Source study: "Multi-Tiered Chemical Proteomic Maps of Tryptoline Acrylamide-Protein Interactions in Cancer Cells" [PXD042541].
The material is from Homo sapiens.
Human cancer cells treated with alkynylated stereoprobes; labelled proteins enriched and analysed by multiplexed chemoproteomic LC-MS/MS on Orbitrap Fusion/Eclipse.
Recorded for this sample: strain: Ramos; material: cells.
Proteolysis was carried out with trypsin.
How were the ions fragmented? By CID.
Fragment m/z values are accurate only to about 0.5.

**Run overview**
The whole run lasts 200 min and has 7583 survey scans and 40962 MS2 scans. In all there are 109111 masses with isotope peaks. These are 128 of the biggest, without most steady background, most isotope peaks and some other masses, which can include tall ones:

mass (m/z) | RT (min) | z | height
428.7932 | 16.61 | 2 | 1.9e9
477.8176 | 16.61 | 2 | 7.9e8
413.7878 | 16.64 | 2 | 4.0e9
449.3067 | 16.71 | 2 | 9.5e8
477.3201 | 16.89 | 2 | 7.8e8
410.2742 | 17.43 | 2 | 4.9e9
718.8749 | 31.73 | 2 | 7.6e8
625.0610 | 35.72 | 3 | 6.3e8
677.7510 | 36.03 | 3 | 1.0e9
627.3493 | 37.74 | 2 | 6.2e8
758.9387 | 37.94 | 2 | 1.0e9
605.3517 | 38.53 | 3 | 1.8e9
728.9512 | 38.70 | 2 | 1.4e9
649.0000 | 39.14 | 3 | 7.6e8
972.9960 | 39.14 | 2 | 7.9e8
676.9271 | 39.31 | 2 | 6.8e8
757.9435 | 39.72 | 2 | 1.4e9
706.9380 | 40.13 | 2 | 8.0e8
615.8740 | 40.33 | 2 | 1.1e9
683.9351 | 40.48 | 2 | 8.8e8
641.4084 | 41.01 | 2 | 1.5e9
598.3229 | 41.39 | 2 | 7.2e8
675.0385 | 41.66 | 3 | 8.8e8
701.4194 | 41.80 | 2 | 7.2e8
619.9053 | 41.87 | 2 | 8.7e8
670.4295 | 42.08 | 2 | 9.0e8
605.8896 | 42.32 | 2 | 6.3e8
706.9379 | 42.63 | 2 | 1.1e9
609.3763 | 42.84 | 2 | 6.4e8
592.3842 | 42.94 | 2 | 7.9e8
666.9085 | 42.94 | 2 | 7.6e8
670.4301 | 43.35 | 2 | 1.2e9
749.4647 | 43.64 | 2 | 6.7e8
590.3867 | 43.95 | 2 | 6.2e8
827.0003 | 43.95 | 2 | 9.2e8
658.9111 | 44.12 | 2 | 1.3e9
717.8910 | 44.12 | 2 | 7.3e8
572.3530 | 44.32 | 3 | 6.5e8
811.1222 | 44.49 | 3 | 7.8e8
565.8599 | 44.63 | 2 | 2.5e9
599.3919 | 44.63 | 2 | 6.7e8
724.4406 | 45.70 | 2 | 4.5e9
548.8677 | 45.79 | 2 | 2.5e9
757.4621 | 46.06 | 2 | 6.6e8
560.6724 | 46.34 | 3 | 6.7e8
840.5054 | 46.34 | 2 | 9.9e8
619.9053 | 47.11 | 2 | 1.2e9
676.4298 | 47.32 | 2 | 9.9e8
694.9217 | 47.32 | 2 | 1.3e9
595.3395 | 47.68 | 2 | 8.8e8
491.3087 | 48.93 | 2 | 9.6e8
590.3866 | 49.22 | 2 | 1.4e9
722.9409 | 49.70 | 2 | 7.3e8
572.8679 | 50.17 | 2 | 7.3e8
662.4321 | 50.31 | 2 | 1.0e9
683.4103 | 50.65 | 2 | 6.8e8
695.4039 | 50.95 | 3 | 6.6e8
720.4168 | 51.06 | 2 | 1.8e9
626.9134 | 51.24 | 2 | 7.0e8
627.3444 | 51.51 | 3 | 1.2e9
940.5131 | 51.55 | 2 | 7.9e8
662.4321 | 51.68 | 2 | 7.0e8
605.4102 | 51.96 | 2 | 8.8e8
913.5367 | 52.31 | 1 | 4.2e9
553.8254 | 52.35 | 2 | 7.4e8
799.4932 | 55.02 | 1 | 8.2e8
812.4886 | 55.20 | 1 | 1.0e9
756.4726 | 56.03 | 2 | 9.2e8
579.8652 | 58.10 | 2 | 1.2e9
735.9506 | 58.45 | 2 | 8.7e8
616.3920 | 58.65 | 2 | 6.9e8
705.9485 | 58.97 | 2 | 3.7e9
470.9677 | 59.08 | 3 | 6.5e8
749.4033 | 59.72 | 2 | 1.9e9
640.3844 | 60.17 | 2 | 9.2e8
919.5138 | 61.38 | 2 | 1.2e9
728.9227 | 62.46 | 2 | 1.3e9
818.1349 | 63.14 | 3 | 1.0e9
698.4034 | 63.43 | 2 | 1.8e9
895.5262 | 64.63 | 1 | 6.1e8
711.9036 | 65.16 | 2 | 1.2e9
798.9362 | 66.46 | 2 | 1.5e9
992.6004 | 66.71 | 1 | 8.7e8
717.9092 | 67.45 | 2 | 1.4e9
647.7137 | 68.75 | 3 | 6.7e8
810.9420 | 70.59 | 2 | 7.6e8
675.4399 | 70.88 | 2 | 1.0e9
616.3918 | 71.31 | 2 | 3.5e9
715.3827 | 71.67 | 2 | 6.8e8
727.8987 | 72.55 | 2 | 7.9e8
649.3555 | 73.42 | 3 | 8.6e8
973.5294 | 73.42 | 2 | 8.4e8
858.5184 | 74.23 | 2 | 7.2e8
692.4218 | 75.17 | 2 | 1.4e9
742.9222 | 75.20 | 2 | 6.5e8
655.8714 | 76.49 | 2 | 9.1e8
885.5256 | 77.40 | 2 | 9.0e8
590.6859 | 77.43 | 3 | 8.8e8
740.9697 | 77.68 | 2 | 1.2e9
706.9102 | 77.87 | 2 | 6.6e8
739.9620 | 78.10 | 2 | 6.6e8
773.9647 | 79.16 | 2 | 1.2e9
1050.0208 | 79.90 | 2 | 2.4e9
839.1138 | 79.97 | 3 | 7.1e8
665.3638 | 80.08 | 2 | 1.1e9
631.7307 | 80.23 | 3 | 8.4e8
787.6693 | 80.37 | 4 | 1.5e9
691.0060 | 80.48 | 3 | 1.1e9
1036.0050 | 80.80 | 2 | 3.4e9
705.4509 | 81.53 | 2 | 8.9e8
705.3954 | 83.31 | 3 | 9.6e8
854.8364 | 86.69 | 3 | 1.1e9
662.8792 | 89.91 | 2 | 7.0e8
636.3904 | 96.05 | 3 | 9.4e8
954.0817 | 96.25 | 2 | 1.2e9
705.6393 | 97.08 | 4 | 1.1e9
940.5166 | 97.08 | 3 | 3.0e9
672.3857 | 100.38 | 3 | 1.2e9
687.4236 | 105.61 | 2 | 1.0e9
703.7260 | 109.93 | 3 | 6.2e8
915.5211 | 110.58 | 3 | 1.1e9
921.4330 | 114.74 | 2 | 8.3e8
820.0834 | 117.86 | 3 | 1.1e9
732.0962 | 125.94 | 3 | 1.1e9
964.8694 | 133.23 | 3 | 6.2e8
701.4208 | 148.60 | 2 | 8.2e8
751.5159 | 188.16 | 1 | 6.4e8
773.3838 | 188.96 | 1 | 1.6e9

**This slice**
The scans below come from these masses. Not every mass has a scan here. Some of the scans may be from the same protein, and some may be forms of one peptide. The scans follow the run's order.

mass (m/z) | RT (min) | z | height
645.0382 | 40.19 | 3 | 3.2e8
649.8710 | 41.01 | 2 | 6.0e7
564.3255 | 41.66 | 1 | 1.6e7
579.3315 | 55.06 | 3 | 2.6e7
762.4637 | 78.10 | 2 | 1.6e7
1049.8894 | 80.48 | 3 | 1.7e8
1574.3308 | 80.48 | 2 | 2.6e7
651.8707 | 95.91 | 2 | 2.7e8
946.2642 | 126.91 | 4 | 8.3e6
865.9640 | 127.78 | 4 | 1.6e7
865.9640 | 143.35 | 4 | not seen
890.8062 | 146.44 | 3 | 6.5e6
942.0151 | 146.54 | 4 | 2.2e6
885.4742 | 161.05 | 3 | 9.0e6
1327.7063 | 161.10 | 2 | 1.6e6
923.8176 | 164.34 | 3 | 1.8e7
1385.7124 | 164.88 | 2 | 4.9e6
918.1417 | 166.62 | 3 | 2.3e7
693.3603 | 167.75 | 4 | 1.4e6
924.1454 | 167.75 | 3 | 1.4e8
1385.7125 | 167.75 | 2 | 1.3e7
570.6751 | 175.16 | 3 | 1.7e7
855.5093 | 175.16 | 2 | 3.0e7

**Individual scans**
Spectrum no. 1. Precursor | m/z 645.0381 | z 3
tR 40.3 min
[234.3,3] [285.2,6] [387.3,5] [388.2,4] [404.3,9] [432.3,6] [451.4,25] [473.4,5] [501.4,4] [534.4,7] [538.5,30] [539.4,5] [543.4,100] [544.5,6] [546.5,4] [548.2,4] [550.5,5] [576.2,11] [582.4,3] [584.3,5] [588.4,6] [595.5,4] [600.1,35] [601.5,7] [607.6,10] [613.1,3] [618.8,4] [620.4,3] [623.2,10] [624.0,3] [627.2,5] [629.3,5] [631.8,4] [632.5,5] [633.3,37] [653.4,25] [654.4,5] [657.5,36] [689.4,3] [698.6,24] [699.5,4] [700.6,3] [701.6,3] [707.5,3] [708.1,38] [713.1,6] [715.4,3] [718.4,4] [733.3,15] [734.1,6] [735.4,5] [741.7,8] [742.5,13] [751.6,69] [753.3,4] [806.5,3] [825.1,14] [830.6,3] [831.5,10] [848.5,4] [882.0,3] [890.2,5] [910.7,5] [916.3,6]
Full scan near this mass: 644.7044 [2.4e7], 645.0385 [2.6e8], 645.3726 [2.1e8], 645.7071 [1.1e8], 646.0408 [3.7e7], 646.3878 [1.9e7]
Fragment assignments: 451.4 y1, 538.5 y2, 653.4 y3, 543.4 y4²⁺, 600.1 y5²⁺, 657.5 y6²⁺, 708.1 y7²⁺, 751.6 y8²⁺, 825.1 y9²⁺, 882.0 y10²⁺, 910.7 y11²⁺, 607.6 y11³⁺, 285.2 b3, 432.3 b4, 620.4 b6, 735.4 b7, 848.5 b8, 698.6 b10²⁺, 404.3 a4, 733.3 b11-H2O²⁺ or b11-NH3²⁺, 539.4 y2 iso1, 654.4 y3 iso1
Candidates: {"IGNFSTDIK[+304.2071]DSK[+304.2071]": 0.99}

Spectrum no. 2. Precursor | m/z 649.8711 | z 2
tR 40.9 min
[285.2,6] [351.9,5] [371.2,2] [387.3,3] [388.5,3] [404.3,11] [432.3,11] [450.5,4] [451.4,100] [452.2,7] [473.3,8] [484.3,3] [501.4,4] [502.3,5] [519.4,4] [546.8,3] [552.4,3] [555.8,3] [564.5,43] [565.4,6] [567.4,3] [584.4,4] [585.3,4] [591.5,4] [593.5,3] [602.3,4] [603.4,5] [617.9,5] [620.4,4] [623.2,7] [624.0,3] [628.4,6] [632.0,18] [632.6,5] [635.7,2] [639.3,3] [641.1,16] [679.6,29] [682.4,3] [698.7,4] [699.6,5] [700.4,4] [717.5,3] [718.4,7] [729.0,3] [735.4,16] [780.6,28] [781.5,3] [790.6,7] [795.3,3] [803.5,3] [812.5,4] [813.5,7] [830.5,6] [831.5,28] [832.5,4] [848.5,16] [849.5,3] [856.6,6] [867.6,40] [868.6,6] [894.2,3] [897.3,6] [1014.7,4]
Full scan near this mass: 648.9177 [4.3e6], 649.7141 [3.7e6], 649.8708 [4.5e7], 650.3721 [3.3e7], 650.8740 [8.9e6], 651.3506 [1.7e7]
Against scan 1, the neutral mass is about 634.36 Da lighter. Recurring here: scan 1's b3, b4, b6, b7, b8 and y1.
Fragment assignments: 451.4 y1, 564.5 y2, 679.6 y3, 780.6 y4, 867.6 y5, 1014.7 y6, 285.2 b3, 432.3 b4, 519.4 b5, 620.4 b6, 735.4 b7, 848.5 b8, 501.4 b5-H2O, 502.3 b5-NH3, 603.4 b6-NH3, 717.5 b7-H2O, 718.4 b7-NH3, 830.5 b8-H2O, 831.5 b8-NH3, 404.3 a4, 641.1 prec-H2O²⁺, 452.2 y1 iso1, 565.4 y2 iso1, 781.5 y4 iso1, 832.5 b8-NH3 iso1, 849.5 b8 iso1, 868.6 y5 iso1
Candidates: {"IGNFSTDIK[+304.2071]": 0.99}

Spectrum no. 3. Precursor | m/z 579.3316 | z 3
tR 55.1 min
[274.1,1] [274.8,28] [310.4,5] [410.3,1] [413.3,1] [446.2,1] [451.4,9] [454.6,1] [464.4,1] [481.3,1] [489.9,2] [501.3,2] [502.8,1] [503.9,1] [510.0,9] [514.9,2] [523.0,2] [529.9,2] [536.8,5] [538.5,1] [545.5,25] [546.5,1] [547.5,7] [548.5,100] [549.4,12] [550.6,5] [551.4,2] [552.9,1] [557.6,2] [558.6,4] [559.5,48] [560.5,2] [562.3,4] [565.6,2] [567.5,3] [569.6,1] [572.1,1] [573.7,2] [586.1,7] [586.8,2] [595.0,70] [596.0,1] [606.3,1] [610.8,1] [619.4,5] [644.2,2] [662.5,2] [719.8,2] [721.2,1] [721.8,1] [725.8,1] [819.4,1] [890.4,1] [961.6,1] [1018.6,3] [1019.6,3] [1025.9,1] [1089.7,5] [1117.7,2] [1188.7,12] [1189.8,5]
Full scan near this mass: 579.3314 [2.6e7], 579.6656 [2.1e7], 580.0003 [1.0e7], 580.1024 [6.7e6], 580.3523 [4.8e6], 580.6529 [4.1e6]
Fragment assignments: 451.4 y1, 548.5 y2, 274.8 y2²⁺, 619.4 y3, 310.4 y3²⁺, 1018.6 b8, 510.0 b8²⁺, 1117.7 b9, 559.5 b9²⁺, 1188.7 b10, 595.0 b10²⁺, 586.1 b10-H2O²⁺, 549.4 y2 iso1, 1189.8 b10 iso1
Candidates: {"AYYHLLEQVAPK[+304.2071]": 0.55}

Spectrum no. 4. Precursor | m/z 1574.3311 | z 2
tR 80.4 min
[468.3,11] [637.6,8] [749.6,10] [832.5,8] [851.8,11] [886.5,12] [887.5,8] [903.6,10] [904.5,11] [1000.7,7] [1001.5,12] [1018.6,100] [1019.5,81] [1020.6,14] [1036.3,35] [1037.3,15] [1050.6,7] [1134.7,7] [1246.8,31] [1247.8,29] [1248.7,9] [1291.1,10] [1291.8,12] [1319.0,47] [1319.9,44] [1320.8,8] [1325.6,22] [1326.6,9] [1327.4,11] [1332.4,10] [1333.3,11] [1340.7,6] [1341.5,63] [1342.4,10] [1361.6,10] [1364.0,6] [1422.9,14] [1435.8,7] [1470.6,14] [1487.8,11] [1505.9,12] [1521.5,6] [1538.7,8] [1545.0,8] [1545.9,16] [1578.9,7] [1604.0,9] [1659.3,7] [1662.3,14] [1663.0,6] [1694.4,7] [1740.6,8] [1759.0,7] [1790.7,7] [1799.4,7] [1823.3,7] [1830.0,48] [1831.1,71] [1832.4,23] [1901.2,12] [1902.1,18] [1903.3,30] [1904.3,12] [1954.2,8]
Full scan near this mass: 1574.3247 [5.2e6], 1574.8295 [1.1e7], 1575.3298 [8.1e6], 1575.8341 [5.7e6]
Fragment assignments: 832.5 y8, 1018.6 y9, 1246.8 y11, 1361.6 y12, 1604.0 y14, 1830.0 y16, 1340.7 y21²⁺, 468.3 b1, 749.6 b4, 886.5 b5, 1319.0 b6, 1545.0 b8, 1659.3 b9, 1902.1 b11, 1000.7 y9-H2O, 1001.5 y9-NH3, 1291.1 a6, 1759.0 a10, 887.5 b5 iso1, 1019.5 y9 iso1, 1247.8 y11 iso1, 1319.9 b6 iso1
Candidates: {"[+304.2071]-YPALHK[+304.2071]PENQDIDWGALEGETR": 0.99}

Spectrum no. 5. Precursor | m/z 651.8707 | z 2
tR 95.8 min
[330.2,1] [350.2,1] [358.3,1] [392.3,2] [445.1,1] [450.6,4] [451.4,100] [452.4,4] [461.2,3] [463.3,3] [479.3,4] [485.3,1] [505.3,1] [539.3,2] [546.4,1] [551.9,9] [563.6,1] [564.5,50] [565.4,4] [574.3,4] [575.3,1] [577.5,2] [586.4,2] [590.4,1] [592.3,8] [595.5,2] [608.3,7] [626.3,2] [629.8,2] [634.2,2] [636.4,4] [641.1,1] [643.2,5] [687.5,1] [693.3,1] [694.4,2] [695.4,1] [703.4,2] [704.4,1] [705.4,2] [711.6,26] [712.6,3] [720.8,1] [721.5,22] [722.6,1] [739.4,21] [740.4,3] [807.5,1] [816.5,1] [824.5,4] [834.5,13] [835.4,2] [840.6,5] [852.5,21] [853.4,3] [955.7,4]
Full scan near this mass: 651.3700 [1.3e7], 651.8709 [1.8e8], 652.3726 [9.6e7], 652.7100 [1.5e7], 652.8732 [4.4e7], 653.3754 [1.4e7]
Fragment assignments: 451.4 y1, 564.5 y2, 711.6 y3, 840.6 y4, 955.7 y5, 551.9 y6²⁺, 595.5 y7²⁺, 463.3 b4, 592.3 b5, 739.4 b6, 852.5 b7, 574.3 b5-H2O, 721.5 b6-H2O, 834.5 b7-H2O, 824.5 a7, 643.2 prec-H2O²⁺, 452.4 y1 iso1, 565.4 y2 iso1, 575.3 b5-H2O iso1, 712.6 y3 iso1, 722.6 b6-H2O iso1, 740.4 b6 iso1, 835.4 b7-H2O iso1, 853.4 b7 iso1
Candidates: {"ISFDEFIK[+304.2071]": 0.99}

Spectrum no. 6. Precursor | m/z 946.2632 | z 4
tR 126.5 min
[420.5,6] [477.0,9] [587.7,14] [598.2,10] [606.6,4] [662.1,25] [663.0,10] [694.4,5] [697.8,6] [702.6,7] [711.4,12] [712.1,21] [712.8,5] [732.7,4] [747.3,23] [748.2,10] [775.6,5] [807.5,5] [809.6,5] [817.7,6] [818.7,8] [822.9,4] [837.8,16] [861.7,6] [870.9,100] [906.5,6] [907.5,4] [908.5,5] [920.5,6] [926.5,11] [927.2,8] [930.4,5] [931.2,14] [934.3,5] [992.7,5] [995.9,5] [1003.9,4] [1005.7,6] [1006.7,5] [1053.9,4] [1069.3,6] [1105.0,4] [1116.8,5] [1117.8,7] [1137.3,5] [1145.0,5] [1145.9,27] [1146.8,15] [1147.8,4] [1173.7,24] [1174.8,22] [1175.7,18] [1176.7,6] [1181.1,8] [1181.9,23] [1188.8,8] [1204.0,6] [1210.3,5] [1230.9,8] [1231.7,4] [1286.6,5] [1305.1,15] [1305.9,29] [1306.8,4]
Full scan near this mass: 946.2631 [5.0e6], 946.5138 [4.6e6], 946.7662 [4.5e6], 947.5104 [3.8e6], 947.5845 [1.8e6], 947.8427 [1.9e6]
Fragment assignments: 694.4 y6, 807.5 y7, 906.5 y8, 1173.7 y11, 1145.0 y19²⁺, 477.0 b5²⁺, 598.2 b7²⁺, 662.1 b8²⁺, 711.4 b9²⁺, 747.3 b10²⁺, 1305.1 b18²⁺, 926.5 b20³⁺, 907.5 y8 iso1, 1174.8 y11 iso1
Candidates: {"[+304.2071]-AYYHLLEQVAPK[+304.2071]GDEEGVPAVVIDM[+15.9949]SGLR picked at isotope +1": 0.85}

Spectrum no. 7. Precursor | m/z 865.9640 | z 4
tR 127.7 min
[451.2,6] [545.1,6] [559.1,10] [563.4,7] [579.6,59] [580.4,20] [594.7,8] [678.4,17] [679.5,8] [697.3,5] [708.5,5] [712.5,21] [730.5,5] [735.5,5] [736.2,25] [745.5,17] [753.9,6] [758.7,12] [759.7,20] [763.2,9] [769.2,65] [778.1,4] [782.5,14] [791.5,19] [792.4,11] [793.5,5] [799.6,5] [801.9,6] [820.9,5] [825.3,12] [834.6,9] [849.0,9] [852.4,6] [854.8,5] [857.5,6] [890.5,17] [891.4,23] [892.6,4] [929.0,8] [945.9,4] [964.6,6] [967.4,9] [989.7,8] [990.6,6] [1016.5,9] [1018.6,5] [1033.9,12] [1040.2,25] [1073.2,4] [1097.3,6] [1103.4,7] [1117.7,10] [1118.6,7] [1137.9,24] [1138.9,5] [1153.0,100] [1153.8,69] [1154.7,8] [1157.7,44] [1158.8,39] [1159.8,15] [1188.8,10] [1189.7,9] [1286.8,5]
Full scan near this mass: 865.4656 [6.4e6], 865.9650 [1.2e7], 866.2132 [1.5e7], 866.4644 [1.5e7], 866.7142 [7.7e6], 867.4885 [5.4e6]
Fragment assignments: 563.4 y5, 678.4 y6, 791.5 y7, 989.7 y9, 1157.7 y11, 579.6 y11²⁺, 758.7 y19³⁺, 782.5 y20³⁺, 1018.6 b8, 1117.7 b9, 1188.8 b10, 1103.4 b17²⁺, 1153.0 b18²⁺, 769.2 b18³⁺, 890.5 y8 or b7, 679.5 y6 iso1, 792.4 y7 iso1, 1118.6 b9 iso1, 1158.8 y11 iso1, 1189.7 b10 iso1
Candidates: {"AYYHLLEQVAPK[+304.2071]GDEEGVPAVVIDMSGLR": 0.90}

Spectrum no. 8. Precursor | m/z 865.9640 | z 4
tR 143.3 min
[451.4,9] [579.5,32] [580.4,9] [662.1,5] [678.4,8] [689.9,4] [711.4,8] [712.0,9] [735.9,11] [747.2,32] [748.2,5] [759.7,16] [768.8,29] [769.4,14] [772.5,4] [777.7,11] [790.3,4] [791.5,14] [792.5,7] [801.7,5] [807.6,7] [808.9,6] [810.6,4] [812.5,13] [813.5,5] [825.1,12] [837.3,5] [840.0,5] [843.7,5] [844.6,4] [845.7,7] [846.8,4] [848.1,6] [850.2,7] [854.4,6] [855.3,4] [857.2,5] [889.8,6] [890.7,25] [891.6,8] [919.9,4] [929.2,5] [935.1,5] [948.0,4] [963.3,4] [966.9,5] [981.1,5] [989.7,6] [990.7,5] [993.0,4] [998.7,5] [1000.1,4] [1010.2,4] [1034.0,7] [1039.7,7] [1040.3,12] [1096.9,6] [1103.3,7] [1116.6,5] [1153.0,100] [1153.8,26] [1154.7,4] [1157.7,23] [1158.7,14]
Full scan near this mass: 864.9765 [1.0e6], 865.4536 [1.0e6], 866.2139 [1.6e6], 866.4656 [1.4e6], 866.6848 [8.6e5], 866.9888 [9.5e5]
The same precursor as scan 7, but 16 min later. The peaks in common include scan 7's b17²⁺, b18²⁺, b18³⁺, y6, y7, y9, y11 and y11²⁺.
Fragment assignments: 678.4 y6, 791.5 y7, 989.7 y9, 1157.7 y11, 579.5 y11²⁺, 1103.3 b17²⁺, 735.9 b17³⁺, 1153.0 b18²⁺, 768.8 b18³⁺, 825.1 b20³⁺, 777.7 y15-H2O²⁺, 792.5 y7 iso1, 990.7 y9 iso1, 1158.7 y11 iso1
Candidates: {"AYYHLLEQVAPK[+304.2071]GDEEGVPAVVIDMSGLR": 0.85}

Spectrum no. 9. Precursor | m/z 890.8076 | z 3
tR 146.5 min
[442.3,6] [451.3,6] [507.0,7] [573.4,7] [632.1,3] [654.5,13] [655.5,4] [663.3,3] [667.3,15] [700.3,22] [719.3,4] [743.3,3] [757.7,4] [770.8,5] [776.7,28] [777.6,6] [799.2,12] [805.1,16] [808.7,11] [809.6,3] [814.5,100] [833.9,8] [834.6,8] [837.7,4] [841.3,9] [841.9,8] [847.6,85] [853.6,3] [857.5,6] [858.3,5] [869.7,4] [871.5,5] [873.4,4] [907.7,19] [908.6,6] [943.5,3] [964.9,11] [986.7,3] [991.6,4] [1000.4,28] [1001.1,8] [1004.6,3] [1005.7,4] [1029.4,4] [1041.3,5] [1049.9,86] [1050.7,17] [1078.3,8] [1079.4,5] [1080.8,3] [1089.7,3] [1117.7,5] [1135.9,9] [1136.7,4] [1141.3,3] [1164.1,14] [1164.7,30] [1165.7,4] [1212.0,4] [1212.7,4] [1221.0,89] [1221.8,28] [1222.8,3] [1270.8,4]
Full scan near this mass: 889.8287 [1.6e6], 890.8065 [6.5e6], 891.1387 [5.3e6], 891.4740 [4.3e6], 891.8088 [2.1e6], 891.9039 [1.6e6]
Fragment assignments: 573.4 y6, 743.3 y8, 857.5 y9, 1004.6 y10, 1117.7 y11, 442.3 b1, 654.5 b3, 833.9 b12²⁺, 907.7 b13²⁺, 964.9 b14²⁺, 1000.4 b15²⁺, 1049.9 b16²⁺, 1078.3 b17²⁺, 1135.9 b18²⁺, 1164.1 b19²⁺, 1221.0 b20²⁺, 655.5 b3 iso1
Candidates: {"[+304.2071]-HVIPM[+15.9949]NPNTNDLFNAVGDGIVL": 0.95}

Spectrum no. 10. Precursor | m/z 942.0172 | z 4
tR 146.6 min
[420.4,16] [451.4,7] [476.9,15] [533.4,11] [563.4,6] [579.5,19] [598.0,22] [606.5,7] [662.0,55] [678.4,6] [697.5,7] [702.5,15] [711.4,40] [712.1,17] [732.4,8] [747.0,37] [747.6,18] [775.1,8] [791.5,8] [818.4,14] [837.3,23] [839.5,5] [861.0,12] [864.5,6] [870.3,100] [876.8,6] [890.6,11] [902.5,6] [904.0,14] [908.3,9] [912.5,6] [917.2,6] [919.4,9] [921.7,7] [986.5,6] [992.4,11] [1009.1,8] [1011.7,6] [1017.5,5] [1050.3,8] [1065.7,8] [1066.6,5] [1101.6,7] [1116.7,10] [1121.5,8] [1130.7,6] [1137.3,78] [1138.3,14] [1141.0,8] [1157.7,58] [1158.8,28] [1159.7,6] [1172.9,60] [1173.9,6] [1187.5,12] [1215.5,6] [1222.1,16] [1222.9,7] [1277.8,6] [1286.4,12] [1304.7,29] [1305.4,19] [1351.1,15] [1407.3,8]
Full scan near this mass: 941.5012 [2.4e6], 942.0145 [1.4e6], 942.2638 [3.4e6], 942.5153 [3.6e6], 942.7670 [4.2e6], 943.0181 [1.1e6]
Compared with scan 7, this peptide measures about 304.21 Da heavier. Recurring here: that scan's y5, y6, y7, y11 and y11²⁺. Moved by the same mass, divided by the ion's charge: scan 7's b18³⁺ to 870.3.
Fragment assignments: 563.4 y5, 678.4 y6, 791.5 y7, 890.6 y8, 1157.7 y11, 579.5 y11²⁺, 1137.3 y19²⁺, 1172.9 y20²⁺, 1222.1 y21²⁺, 1286.4 y22²⁺, 1351.1 y23²⁺, 1407.3 y24²⁺, 702.5 b3, 839.5 b4, 420.4 b4²⁺, 476.9 b5²⁺, 1065.7 b6, 533.4 b6²⁺, 598.0 b7²⁺, 662.0 b8²⁺, 711.4 b9²⁺, 747.0 b10²⁺, 1011.7 b12²⁺, 818.4 b16³⁺, 837.3 b17³⁺, 870.3 b18³⁺, 992.4 b22³⁺, 1141.0 b26³⁺, 1304.7 b18²⁺ or b8-H2O, 1066.6 b6 iso1, 1158.8 y11 iso1
Candidates: {"[+304.2071]-AYYHLLEQVAPK[+304.2071]GDEEGVPAVVIDMSGLR": 0.99}

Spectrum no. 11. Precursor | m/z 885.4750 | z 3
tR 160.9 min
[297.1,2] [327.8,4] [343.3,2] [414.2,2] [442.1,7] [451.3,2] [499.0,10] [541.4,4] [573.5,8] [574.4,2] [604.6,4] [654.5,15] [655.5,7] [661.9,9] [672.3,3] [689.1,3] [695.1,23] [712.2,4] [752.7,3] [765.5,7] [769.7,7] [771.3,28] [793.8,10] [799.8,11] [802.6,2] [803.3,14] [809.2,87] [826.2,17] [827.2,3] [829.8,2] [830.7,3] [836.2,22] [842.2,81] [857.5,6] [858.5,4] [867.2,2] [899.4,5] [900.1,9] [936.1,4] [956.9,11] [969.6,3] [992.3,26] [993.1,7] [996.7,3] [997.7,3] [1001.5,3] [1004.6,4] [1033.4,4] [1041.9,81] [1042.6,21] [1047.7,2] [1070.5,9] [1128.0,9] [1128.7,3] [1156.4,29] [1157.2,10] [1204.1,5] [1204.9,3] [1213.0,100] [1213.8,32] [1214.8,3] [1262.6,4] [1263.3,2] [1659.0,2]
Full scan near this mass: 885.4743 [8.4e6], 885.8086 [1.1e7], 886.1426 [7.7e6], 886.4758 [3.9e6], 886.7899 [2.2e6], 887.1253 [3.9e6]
Against scan 9, the neutral mass is about 16.00 Da lighter. The peaks in common include scan 9's b3, y6, y9 and y10. Moved by the same mass, divided by the ion's charge: scan 9's b12²⁺ to 826.2, b13²⁺ to 899.4, b14²⁺ to 956.9, b15²⁺ to 992.3, b16²⁺ to 1041.9.
Fragment assignments: 573.5 y6, 672.3 y7, 857.5 y9, 1004.6 y10, 1659.0 y16, 541.4 b2, 654.5 b3, 996.7 b6, 499.0 b6²⁺, 604.6 b8²⁺, 769.7 b11²⁺, 826.2 b12²⁺, 899.4 b13²⁺, 956.9 b14²⁺, 992.3 b15²⁺, 1041.9 b16²⁺, 1070.5 b17²⁺, 1128.0 b18²⁺, 1156.4 b19²⁺, 1213.0 b20²⁺, 414.2 a1, 574.4 y6 iso1, 655.5 b3 iso1, 858.5 y9 iso1
Candidates: {"[+304.2071]-HVIPMNPNTNDLFNAVGDGIVL": 0.99}

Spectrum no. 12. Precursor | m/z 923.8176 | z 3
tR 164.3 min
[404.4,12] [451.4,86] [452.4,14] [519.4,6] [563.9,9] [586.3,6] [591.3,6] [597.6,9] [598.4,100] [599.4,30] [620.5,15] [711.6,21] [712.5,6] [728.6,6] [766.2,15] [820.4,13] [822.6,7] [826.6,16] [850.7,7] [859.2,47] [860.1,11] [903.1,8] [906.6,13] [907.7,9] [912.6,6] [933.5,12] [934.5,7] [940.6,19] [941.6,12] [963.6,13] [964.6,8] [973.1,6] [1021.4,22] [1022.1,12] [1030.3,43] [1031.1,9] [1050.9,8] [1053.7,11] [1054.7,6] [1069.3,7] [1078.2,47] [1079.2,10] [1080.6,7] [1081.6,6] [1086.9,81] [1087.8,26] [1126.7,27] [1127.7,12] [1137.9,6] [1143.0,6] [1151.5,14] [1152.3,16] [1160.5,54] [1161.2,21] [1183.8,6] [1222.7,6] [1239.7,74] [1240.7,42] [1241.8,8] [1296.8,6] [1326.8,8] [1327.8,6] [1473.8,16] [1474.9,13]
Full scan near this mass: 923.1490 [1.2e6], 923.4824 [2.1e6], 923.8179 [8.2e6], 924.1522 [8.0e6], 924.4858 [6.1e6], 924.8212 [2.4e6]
Fragment assignments: 451.4 y1, 598.4 y2, 711.6 y3, 826.6 y4, 940.6 y5, 1053.7 y6, 1296.8 y8, 766.2 y10²⁺, 822.6 y11²⁺, 1183.8 y18²⁺, 404.4 b1, 519.4 b2, 1126.7 b8, 563.9 b8²⁺, 1239.7 b9, 1326.8 b10, 1473.8 b11, 859.2 b13²⁺, 1030.3 b16²⁺, 1086.9 b17²⁺, 1160.5 b18²⁺, 1222.7 b9-NH3, 728.6 b11-H2O²⁺, 620.5 b3 or b9²⁺, 906.6 b14-H2O²⁺ or b6, 963.6 b7 or b15-H2O²⁺, 452.4 y1 iso1, 599.4 y2 iso1, 712.5 y3 iso1, 941.6 y5 iso1, 1054.7 y6 iso1, 1127.7 b8 iso1, 1240.7 b9 iso1, 1327.8 b10 iso1, 1474.9 b11 iso1
Candidates: {"[+304.2071]-VDTDGNGYISFNELNDLFK[+304.2071]": 0.99}

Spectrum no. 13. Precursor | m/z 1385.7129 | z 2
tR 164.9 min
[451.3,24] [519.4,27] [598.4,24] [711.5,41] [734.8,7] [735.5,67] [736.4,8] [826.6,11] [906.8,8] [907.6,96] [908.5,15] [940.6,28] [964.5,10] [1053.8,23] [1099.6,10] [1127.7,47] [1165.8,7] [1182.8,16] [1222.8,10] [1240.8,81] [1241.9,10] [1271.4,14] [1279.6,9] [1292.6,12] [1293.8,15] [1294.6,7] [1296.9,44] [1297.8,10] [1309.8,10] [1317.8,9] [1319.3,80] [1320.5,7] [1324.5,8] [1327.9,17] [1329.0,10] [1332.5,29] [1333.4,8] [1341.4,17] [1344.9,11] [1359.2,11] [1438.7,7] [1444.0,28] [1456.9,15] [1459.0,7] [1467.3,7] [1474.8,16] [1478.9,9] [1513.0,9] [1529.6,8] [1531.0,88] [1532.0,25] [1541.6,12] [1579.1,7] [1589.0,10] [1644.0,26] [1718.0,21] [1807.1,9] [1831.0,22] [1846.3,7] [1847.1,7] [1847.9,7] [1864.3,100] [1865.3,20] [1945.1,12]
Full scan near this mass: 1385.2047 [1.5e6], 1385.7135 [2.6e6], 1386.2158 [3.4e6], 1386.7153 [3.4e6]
Against scan 12, this peptide measures about 0.98 Da heavier. The peaks in common include that scan's b2, y1, y2, y3, y4, y5, y6 and y8.
Fragment assignments: 451.3 y1, 598.4 y2, 711.5 y3, 826.6 y4, 940.6 y5, 1053.8 y6, 1182.8 y7, 1296.9 y8, 1444.0 y9, 1531.0 y10, 1644.0 y11, 1807.1 y12, 1864.3 y13, 519.4 b2, 735.5 b4, 907.6 b6, 964.5 b7, 1127.7 b8, 1240.8 b9, 1327.9 b10, 1474.8 b11, 1589.0 b12, 1718.0 b13, 1831.0 b14, 1945.1 b15, 1165.8 y7-NH3, 1513.0 y10-H2O, 1846.3 y13-H2O, 1222.8 b9-H2O, 1309.8 b10-H2O, 1456.9 b11-H2O, 1099.6 a8, 736.4 b4 iso1, 908.5 b6 iso1, 1241.9 b9 iso1, 1297.8 y8 iso1, 1329.0 b10 iso1, 1532.0 y10 iso1, 1865.3 y13 iso1
Candidates: {"[+304.2071]-VDTDGN[+0.9840]GYISFNELNDLFK[+304.2071]": 0.95}

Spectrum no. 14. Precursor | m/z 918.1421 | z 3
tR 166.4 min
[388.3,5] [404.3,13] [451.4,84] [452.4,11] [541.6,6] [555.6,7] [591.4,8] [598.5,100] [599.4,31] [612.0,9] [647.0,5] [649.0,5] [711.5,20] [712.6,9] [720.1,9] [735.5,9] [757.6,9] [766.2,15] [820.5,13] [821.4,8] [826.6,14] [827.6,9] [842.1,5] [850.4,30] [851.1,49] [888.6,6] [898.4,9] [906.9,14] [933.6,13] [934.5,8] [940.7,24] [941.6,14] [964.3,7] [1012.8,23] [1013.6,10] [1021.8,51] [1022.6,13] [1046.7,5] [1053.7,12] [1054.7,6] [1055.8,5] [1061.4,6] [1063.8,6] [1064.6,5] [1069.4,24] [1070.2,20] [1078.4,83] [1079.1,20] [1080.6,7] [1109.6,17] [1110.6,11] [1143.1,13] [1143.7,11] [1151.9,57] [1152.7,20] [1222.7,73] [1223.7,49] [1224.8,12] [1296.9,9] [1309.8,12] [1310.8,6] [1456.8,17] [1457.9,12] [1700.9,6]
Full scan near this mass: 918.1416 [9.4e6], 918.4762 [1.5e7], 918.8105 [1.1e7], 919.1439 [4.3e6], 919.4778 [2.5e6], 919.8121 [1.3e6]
Compared with scan 12, this peptide measures about 17.03 Da lighter. Shared peaks include that scan's y1, y2, y3, y4, y5, y6, y8 and y10²⁺. Moved by the same mass, divided by the ion's charge: scan 12's b8 to 1109.6, b8²⁺ to 555.6, b9 to 1222.7, b10 to 1309.8, b11 to 1456.8.
Fragment assignments: 451.4 y1, 598.5 y2, 711.5 y3, 826.6 y4, 940.7 y5, 1053.7 y6, 1296.9 y8, 649.0 y8²⁺, 766.2 y10²⁺, 404.3 b1, 735.5 b4, 1109.6 b8, 555.6 b8²⁺, 1222.7 b9, 612.0 b9²⁺, 1309.8 b10, 1456.8 b11, 850.4 b13²⁺, 906.9 b14²⁺, 964.3 b15²⁺, 1021.8 b16²⁺, 1078.4 b17²⁺, 1151.9 b18²⁺, 720.1 b11-H2O²⁺, 1012.8 b16-H2O²⁺, 452.4 y1 iso1, 599.4 y2 iso1, 712.6 y3 iso1, 827.6 y4 iso1, 941.6 y5 iso1, 1054.7 y6 iso1, 1110.6 b8 iso1, 1223.7 b9 iso1, 1310.8 b10 iso1, 1457.9 b11 iso1
Candidates: {"[+304.2071]-VDTDGN[-17.0265]GYISFNELNDLFK[+304.2071]": 0.70}

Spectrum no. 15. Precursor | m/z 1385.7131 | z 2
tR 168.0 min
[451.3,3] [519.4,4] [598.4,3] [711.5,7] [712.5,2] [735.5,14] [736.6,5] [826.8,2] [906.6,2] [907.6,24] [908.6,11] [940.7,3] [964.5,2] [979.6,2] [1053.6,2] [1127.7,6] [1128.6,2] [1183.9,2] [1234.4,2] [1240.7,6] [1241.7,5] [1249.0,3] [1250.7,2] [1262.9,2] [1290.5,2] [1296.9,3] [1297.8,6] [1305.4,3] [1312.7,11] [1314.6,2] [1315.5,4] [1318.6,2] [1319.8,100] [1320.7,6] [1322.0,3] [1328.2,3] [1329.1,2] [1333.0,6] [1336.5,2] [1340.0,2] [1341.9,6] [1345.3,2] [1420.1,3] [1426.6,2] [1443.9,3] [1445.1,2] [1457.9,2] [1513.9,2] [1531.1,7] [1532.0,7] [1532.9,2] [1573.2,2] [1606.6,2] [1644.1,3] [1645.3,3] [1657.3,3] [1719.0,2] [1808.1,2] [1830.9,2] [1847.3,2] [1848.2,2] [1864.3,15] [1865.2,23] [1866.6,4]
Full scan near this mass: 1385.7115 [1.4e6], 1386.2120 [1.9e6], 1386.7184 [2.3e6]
Same precursor as scan 13, but 3 min later. Shared peaks include that scan's y4, y5, y6, y8, y9, y10, y11 and y13.
Fragment assignments: 451.3 y1, 598.4 y2, 711.5 y3, 826.8 y4, 940.7 y5, 1053.6 y6, 1296.9 y8, 1443.9 y9, 1531.1 y10, 1644.1 y11, 1864.3 y13, 519.4 b2, 735.5 b4, 907.6 b6, 1127.7 b8, 1240.7 b9, 1830.9 b14, 1457.9 b11-NH3, 712.5 y3 iso1, 736.6 b4 iso1, 908.6 b6 iso1, 1128.6 b8 iso1, 1241.7 b9 iso1, 1445.1 y9 iso1, 1532.0 y10 iso1, 1645.3 y11 iso1
Candidates: {"[+304.2071]-VDTDGN[+0.9840]GYISFNELNDLFK[+304.2071]": 0.95}

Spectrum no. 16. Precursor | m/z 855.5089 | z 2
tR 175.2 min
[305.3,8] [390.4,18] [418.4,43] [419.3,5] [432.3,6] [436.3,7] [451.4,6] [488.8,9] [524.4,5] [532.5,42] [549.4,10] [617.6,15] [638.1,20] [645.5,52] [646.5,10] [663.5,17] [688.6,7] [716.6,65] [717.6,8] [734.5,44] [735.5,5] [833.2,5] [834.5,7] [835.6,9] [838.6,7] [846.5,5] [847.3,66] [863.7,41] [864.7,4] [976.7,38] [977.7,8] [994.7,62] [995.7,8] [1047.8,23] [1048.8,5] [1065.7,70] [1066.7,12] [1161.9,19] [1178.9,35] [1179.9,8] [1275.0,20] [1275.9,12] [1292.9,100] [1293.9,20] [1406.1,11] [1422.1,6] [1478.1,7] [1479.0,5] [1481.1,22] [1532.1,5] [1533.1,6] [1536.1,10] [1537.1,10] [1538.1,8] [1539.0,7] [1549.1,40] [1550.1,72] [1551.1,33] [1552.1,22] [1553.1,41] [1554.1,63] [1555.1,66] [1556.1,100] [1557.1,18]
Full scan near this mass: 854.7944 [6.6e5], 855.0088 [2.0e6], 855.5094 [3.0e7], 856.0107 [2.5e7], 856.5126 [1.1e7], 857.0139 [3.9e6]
Fragment assignments: 436.3 y3, 549.4 y4, 663.5 y5, 734.5 y6, 994.7 y8, 1065.7 y9, 1178.9 y10, 1292.9 y11, 418.4 b1, 532.5 b2, 645.5 b3, 716.6 b4, 863.7 b5, 976.7 b6, 1047.8 b7, 1161.9 b8, 1275.0 b9, 1422.1 b10, 1536.1 b11, 390.4 a1, 617.6 a3, 688.6 a4, 835.6 a5, 717.6 b4 iso1, 735.5 y6 iso1, 864.7 b5 iso1, 995.7 y8 iso1, 1048.8 b7 iso1, 1066.7 y9 iso1, 1179.9 y10 iso1, 1275.9 b9 iso1, 1293.9 y11 iso1, 1537.1 b11 iso1
Candidates: {"[+304.2071]-LNLAFIANLFNR": 0.99}

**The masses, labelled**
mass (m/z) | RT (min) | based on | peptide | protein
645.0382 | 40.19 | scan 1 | IGNFSTDIK[+304.2071]DSK[+304.2071] | LCP1
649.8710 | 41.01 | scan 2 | IGNFSTDIK[+304.2071] | LCP1
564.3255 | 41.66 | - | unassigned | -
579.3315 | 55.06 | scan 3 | AYYHLLEQVAPK[+304.2071] (uncertain) | LCP1, if the peptide is right
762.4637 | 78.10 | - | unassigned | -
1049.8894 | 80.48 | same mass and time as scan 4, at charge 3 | [+304.2071]-YPALHK[+304.2071]PENQDIDWGALEGETR | LCP1
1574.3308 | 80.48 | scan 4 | [+304.2071]-YPALHK[+304.2071]PENQDIDWGALEGETR | LCP1
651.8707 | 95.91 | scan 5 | ISFDEFIK[+304.2071] | LCP1
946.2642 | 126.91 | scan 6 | [+304.2071]-AYYHLLEQVAPK[+304.2071]GDEEGVPAVVIDM[+15.9949]SGLR picked at isotope +1 | LCP1
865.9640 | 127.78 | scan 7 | AYYHLLEQVAPK[+304.2071]GDEEGVPAVVIDMSGLR | LCP1
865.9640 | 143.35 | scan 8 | AYYHLLEQVAPK[+304.2071]GDEEGVPAVVIDMSGLR | LCP1
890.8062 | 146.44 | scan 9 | [+304.2071]-HVIPM[+15.9949]NPNTNDLFNAVGDGIVL | LCP1
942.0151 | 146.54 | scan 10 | [+304.2071]-AYYHLLEQVAPK[+304.2071]GDEEGVPAVVIDMSGLR | LCP1
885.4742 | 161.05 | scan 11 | [+304.2071]-HVIPMNPNTNDLFNAVGDGIVL | LCP1
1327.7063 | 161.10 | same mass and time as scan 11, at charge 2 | [+304.2071]-HVIPMNPNTNDLFNAVGDGIVL | LCP1
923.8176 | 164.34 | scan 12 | [+304.2071]-VDTDGNGYISFNELNDLFK[+304.2071] | LCP1
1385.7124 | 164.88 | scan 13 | [+304.2071]-VDTDGN[+0.9840]GYISFNELNDLFK[+304.2071] | LCP1
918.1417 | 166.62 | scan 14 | [+304.2071]-VDTDGN[-17.0265]GYISFNELNDLFK[+304.2071] (uncertain) | LCP1, if the peptide is right
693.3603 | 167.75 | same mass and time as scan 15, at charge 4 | [+304.2071]-VDTDGN[+0.9840]GYISFNELNDLFK[+304.2071] | LCP1
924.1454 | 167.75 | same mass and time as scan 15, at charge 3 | [+304.2071]-VDTDGN[+0.9840]GYISFNELNDLFK[+304.2071] | LCP1
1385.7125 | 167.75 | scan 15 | [+304.2071]-VDTDGN[+0.9840]GYISFNELNDLFK[+304.2071] | LCP1
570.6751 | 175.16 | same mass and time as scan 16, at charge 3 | [+304.2071]-LNLAFIANLFNR | LCP1
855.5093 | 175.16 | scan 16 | [+304.2071]-LNLAFIANLFNR | LCP1

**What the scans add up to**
- Scans 1, 2, 4, 5, 6, 7, 8, 9, 10, 11, 12, 13, 15 and 16: 8 peptides of Plastin-2 (LCP1, P13796). These scans cover residues 21-39, 69-76, 142-163, 286-326 and 362-395 of its 627 residues. Scans 3 and 14 may belong here too.